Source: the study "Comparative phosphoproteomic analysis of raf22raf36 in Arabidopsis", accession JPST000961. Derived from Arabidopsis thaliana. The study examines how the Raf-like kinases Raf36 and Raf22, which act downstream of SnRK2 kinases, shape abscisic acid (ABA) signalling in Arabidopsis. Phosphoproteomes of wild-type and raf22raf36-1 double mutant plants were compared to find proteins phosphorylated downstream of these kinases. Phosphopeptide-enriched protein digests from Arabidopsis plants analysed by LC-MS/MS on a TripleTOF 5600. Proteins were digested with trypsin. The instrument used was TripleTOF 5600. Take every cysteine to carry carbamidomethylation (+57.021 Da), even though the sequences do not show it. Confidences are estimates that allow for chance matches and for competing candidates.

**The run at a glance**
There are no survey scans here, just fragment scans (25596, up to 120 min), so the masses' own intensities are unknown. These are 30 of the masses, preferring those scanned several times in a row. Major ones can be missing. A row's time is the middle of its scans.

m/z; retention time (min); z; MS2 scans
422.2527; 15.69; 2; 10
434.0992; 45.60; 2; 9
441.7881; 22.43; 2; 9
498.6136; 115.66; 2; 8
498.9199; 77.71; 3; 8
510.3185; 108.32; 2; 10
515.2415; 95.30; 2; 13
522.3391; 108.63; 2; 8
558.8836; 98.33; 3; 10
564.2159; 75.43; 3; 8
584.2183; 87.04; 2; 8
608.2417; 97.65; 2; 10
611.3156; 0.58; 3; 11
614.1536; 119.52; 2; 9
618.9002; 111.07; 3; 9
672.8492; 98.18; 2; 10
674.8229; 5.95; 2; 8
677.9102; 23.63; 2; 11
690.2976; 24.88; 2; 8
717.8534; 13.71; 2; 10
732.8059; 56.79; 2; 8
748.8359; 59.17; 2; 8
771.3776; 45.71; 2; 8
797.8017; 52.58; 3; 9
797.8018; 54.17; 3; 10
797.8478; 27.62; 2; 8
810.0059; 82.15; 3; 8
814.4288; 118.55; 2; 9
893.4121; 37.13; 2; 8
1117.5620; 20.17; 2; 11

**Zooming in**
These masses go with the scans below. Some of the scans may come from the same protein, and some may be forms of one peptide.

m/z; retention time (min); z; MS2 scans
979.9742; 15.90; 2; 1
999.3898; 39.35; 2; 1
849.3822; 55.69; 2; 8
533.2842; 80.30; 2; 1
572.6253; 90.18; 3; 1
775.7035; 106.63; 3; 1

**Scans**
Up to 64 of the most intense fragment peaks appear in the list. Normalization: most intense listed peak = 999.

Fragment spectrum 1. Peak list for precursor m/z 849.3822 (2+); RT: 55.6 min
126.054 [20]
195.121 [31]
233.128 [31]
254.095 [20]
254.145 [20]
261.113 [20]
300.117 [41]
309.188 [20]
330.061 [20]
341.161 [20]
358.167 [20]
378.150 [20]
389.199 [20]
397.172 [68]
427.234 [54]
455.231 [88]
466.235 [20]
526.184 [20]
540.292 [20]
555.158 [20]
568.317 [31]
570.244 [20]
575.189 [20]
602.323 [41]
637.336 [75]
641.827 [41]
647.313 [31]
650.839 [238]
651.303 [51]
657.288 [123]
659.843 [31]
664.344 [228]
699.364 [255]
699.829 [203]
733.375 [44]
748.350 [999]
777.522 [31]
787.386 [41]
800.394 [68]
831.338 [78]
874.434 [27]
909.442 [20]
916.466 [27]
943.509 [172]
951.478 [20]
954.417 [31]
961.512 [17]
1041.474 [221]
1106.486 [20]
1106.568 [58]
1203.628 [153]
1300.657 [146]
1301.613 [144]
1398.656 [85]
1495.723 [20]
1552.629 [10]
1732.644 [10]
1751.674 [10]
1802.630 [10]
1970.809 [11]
Ion assignments: y3+ +YQR at 466.24, y5+ +PT at 664.34, y6+ +S(+79.97) at 831.34, y8+ +PI at 1041.47, y10+ +PY at 1301.61, y10++ at 651.30, y11+ +P at 1398.66, y11++ at 699.83, y12+ +P at 1495.72, y12++ at 748.35, b3+ +SDP at 300.12, b4+ +P at 397.17, b6+ +PY at 657.29, y5-NH3+ at 647.31, y6-H3PO4+ at 733.38, y8-H3PO4+ at 943.51, y9-H3PO4+ at 1106.57, y10-H3PO4+ at 1203.63, y10-H3PO4++ at 602.32, y11-H3PO4+ at 1300.66, y11-H3PO4++ at 650.84, y12-H3PO4++ at 699.36, prec-H3PO4++ at 800.39, internal PPPY at 455.23, internal PPYPI at 568.32
ID: SDPPPYPIS(+79.97)PTYQR
Probability correct: 99%
Source protein: hypothetical protein (At2g30710, A0A178VNP5)

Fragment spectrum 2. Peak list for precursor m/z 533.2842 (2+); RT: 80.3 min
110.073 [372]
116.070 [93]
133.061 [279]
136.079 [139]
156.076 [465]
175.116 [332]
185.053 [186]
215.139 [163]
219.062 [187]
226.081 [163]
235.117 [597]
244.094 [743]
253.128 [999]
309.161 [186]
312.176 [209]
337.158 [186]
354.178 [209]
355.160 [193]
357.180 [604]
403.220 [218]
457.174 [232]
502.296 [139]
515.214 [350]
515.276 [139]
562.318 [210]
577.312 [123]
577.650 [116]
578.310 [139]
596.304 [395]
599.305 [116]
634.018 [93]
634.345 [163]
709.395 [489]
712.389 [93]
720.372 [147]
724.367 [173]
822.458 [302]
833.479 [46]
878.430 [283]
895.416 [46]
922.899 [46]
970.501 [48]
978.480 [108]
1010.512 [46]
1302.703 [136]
Ion assignments: y1+ +H at 156.08, y2+ +P at 253.13, y3+ +T at 354.18, y5+ +EL at 596.30, y6+ +L at 709.40, y7+ +L at 822.46, b2+ +DQ at 244.09, b3+ +L at 357.18, b5+ +LE at 599.31, b6+ +L at 712.39, y2-H2O+ at 235.12, y5-H2O+ at 578.31, b2-H2O+ at 226.08, internal LT at 215.14, imm. H at 110.07
ID: DQLLELTPH
Probability correct: 99%
Source protein: Adenylosuccinate lyase (At4g18440, Q8RY94)

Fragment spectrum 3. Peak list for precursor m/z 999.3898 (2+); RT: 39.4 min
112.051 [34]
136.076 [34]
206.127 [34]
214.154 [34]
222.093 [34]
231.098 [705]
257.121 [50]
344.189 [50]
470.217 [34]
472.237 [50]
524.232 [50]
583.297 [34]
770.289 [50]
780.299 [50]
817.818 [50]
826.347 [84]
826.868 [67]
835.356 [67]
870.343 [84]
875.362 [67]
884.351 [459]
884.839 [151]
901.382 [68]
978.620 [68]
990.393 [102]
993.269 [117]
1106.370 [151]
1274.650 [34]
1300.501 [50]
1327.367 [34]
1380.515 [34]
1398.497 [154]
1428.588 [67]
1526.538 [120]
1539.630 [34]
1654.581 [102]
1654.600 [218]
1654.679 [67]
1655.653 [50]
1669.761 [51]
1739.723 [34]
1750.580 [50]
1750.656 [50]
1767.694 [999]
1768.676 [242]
Ion assignments: y2+ +PD at 231.10, y3+ +I at 344.19, y4+ +Q at 472.24, b5+ at 524.23, b10+ at 1106.37, b12+ +YE at 1398.50, b13+ +Q at 1526.54, b14+ +Q at 1654.60, b15+ +I at 1767.69, b15++ at 884.35, y7-NH3+ at 875.36, b12-H3PO4+ at 1300.50, b12-H2O+ at 1380.52, b13-H3PO4+ at 1428.59, b15-H3PO4+ at 1669.76, b15-NH3+ at 1750.66, b15-H3PO4++ at 835.36, prec-H2O++ at 990.39, internal QQ at 257.12, imm. Y at 136.08, b15++ 13C at 884.84, b15+ 13C at 1768.68
ID: IGHESS(+79.97)ENGDYEQQIPD
Probability correct: 70%
Other possibilities: IGHES(+79.97)SENGDYEQQIPD (15%)
Source protein: AT-hook motif nuclear-localized protein 14 (AHL14, A1L4X7)

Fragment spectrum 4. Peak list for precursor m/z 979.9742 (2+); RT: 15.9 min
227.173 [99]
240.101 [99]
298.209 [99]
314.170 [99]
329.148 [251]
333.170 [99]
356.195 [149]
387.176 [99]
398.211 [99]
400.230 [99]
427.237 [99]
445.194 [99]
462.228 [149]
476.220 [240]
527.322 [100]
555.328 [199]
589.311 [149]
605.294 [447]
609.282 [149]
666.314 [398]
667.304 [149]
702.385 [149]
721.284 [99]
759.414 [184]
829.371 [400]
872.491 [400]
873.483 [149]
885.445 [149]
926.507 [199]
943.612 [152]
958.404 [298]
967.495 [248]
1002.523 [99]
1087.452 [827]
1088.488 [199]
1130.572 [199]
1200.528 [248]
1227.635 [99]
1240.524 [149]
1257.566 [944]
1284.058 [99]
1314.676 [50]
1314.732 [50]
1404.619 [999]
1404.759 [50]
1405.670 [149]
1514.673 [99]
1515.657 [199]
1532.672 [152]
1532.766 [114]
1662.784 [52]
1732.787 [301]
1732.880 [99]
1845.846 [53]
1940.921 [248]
Ion assignments: y3+ +EGK at 333.17, y4+ +E at 462.23, y5+ +F at 609.28, y6+ +G at 666.31, y7+ +Y at 829.37, y8+ +E at 958.40, y9+ +E at 1087.45, y10+ +I at 1200.53, y11+ +G at 1257.57, y12+ +F at 1404.62, y13+ +Q at 1532.67, y15+ +AE at 1732.79, y16+ +L at 1845.85, b2+ +IL at 227.17, b3+ +A at 298.21, b5+ +EQ at 555.33, b6+ +F at 702.39, b7+ +G at 759.41, b8+ +I at 872.49, b10+ +EE at 1130.57, y4-NH3+ at 445.19, y11-NH3+ at 1240.52, y13-H2O+ at 1514.67, y13-NH3+ at 1515.66, a5+ at 527.32, internal LAE at 314.17, internal AEQ at 329.15, internal AEQF at 476.22, b8+ 13C at 873.48
ID: ILAEQFGIEEYGFEEGK
Probability correct: 99%
Source protein: 3-oxo-Delta(4,5)-steroid 5-beta-reductase (VEP1, Q9STX2)

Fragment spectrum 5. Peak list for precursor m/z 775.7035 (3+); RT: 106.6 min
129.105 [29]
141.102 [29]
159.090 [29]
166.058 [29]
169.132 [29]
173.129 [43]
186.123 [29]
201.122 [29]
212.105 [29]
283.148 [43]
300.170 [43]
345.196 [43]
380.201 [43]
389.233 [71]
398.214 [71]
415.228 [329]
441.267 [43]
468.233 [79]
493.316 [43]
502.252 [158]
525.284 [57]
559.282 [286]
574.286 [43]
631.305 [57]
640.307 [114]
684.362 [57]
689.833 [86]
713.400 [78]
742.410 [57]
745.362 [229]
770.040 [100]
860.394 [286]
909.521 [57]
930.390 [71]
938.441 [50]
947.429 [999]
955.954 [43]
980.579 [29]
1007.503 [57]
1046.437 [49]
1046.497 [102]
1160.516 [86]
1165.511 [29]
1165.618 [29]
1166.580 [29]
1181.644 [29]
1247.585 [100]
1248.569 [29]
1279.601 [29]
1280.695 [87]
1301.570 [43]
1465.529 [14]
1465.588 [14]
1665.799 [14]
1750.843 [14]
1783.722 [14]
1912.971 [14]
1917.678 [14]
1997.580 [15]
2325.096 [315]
Ion assignments: y4+ at 415.23, y5+ +S at 502.25, y6+ +G at 559.28, y7+ +W at 745.36, y8+ +D at 860.39, y9+ +S at 947.43, y10+ +V at 1046.50, y11+ +N at 1160.52, y12+ +S at 1247.59, b2+ +SL at 201.12, b9+ at 1007.50, b12+ +ASN at 1279.60, b12++ at 640.31, b13++ +V at 689.83, b18++ at 955.95, y1-H2O+ at 129.11, y2-H2O+ at 186.12, y3-H2O+ at 300.17, y4-NH3+ at 398.21, y9-NH3+ at 930.39, y13-NH3+ at 1301.57, y17-NH3+ at 1665.80, b7-H3PO4+ at 713.40, b9-H3PO4+ at 909.52, b10-H3PO4+ at 980.58, b11-H2O++ at 574.29, b12-H3PO4+ at 1181.64, b12-H2O++ at 631.31, b13-H3PO4+ at 1280.70, b14-H3PO4++ at 684.36, a2+ at 173.13, prec-NH3+++ at 770.04, prec+ at 2325.10, internal PN at 212.11, imm. W at 159.09, y12+ 13C at 1248.57
ID: SLS(+79.97)FKPAPVASNVSDWGSPNGK
Probability correct: 85%
Other possibilities: S(+79.97)LSFKPAPVASNVSDWGSPNGK (15%)
Source protein: Zinc finger CCCH domain-containing protein 29 (At2g40140, Q9XEE6)

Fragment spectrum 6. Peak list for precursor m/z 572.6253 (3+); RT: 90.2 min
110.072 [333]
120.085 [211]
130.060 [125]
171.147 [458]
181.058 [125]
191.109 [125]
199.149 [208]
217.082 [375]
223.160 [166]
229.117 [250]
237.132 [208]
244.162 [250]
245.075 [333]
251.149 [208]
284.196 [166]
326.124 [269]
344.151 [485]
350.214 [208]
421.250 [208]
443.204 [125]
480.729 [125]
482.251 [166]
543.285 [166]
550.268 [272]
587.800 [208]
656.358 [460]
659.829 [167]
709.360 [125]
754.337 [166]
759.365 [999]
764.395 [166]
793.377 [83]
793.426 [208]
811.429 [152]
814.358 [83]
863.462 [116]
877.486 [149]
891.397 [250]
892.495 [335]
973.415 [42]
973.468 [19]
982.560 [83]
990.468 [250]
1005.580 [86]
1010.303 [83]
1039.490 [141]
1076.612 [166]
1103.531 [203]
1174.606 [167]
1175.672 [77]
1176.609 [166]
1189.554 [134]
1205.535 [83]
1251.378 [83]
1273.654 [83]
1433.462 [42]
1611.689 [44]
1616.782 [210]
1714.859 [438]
Ion assignments: y2+ +PK at 244.16, y6+ at 754.34, y7+ +H at 891.40, y8+ +V at 990.47, y9+ +I at 1103.53, y10+ +A at 1174.61, y10++ at 587.80, y11+ +V at 1273.65, y13++ +DE at 759.37, y14+ +V at 1616.78, b2+ +VV at 199.15, b4+ +DE at 443.20, y5-H3PO4+ at 543.29, y6-H3PO4+ at 656.36, y7-H3PO4+ at 793.43, y8-H3PO4+ at 892.50, y8-NH3+ at 973.42, y9-H3PO4+ at 1005.58, y10-H3PO4+ at 1076.61, y11-H3PO4+ at 1175.67, a2+ at 171.15, internal DE-CO at 217.08, internal HL-CO at 223.16, internal EV at 229.12, internal VH at 237.13, internal DE at 245.08, internal HL at 251.15, internal VAI at 284.20, internal VDE at 344.15, internal IVH at 350.21, internal AIVH at 421.25, imm. H at 110.07
ID: VVDEVAIVHLTES(+79.97)PK
Probability correct: 90%
Other possibilities: VVDEVAIVHLT(+79.97)ESPK (5%)
Source protein: RRM domain-containing protein (C24_LOCUS24749, A0A5S9YBN2)

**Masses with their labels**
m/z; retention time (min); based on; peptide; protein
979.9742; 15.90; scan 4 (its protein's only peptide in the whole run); ILAEQFGIEEYGFEEGK; VEP1 (rests on one peptide)
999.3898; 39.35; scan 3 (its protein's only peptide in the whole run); IGHESS(+79.97)ENGDYEQQIPD (site uncertain); AHL14 (rests on one peptide)
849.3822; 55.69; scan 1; SDPPPYPIS(+79.97)PTYQR; hypothetical protein (A0A178VNP5)
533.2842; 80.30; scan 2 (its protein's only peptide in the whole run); DQLLELTPH; Adenylosuccinate lyase (Q8RY94) (rests on one peptide)
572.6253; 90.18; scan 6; VVDEVAIVHLTES(+79.97)PK (site uncertain); RRM domain-containing protein (A0A5S9YBN2)
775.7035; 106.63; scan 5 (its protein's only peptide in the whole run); SLS(+79.97)FKPAPVASNVSDWGSPNGK (site uncertain); At2g40140 (rests on one peptide)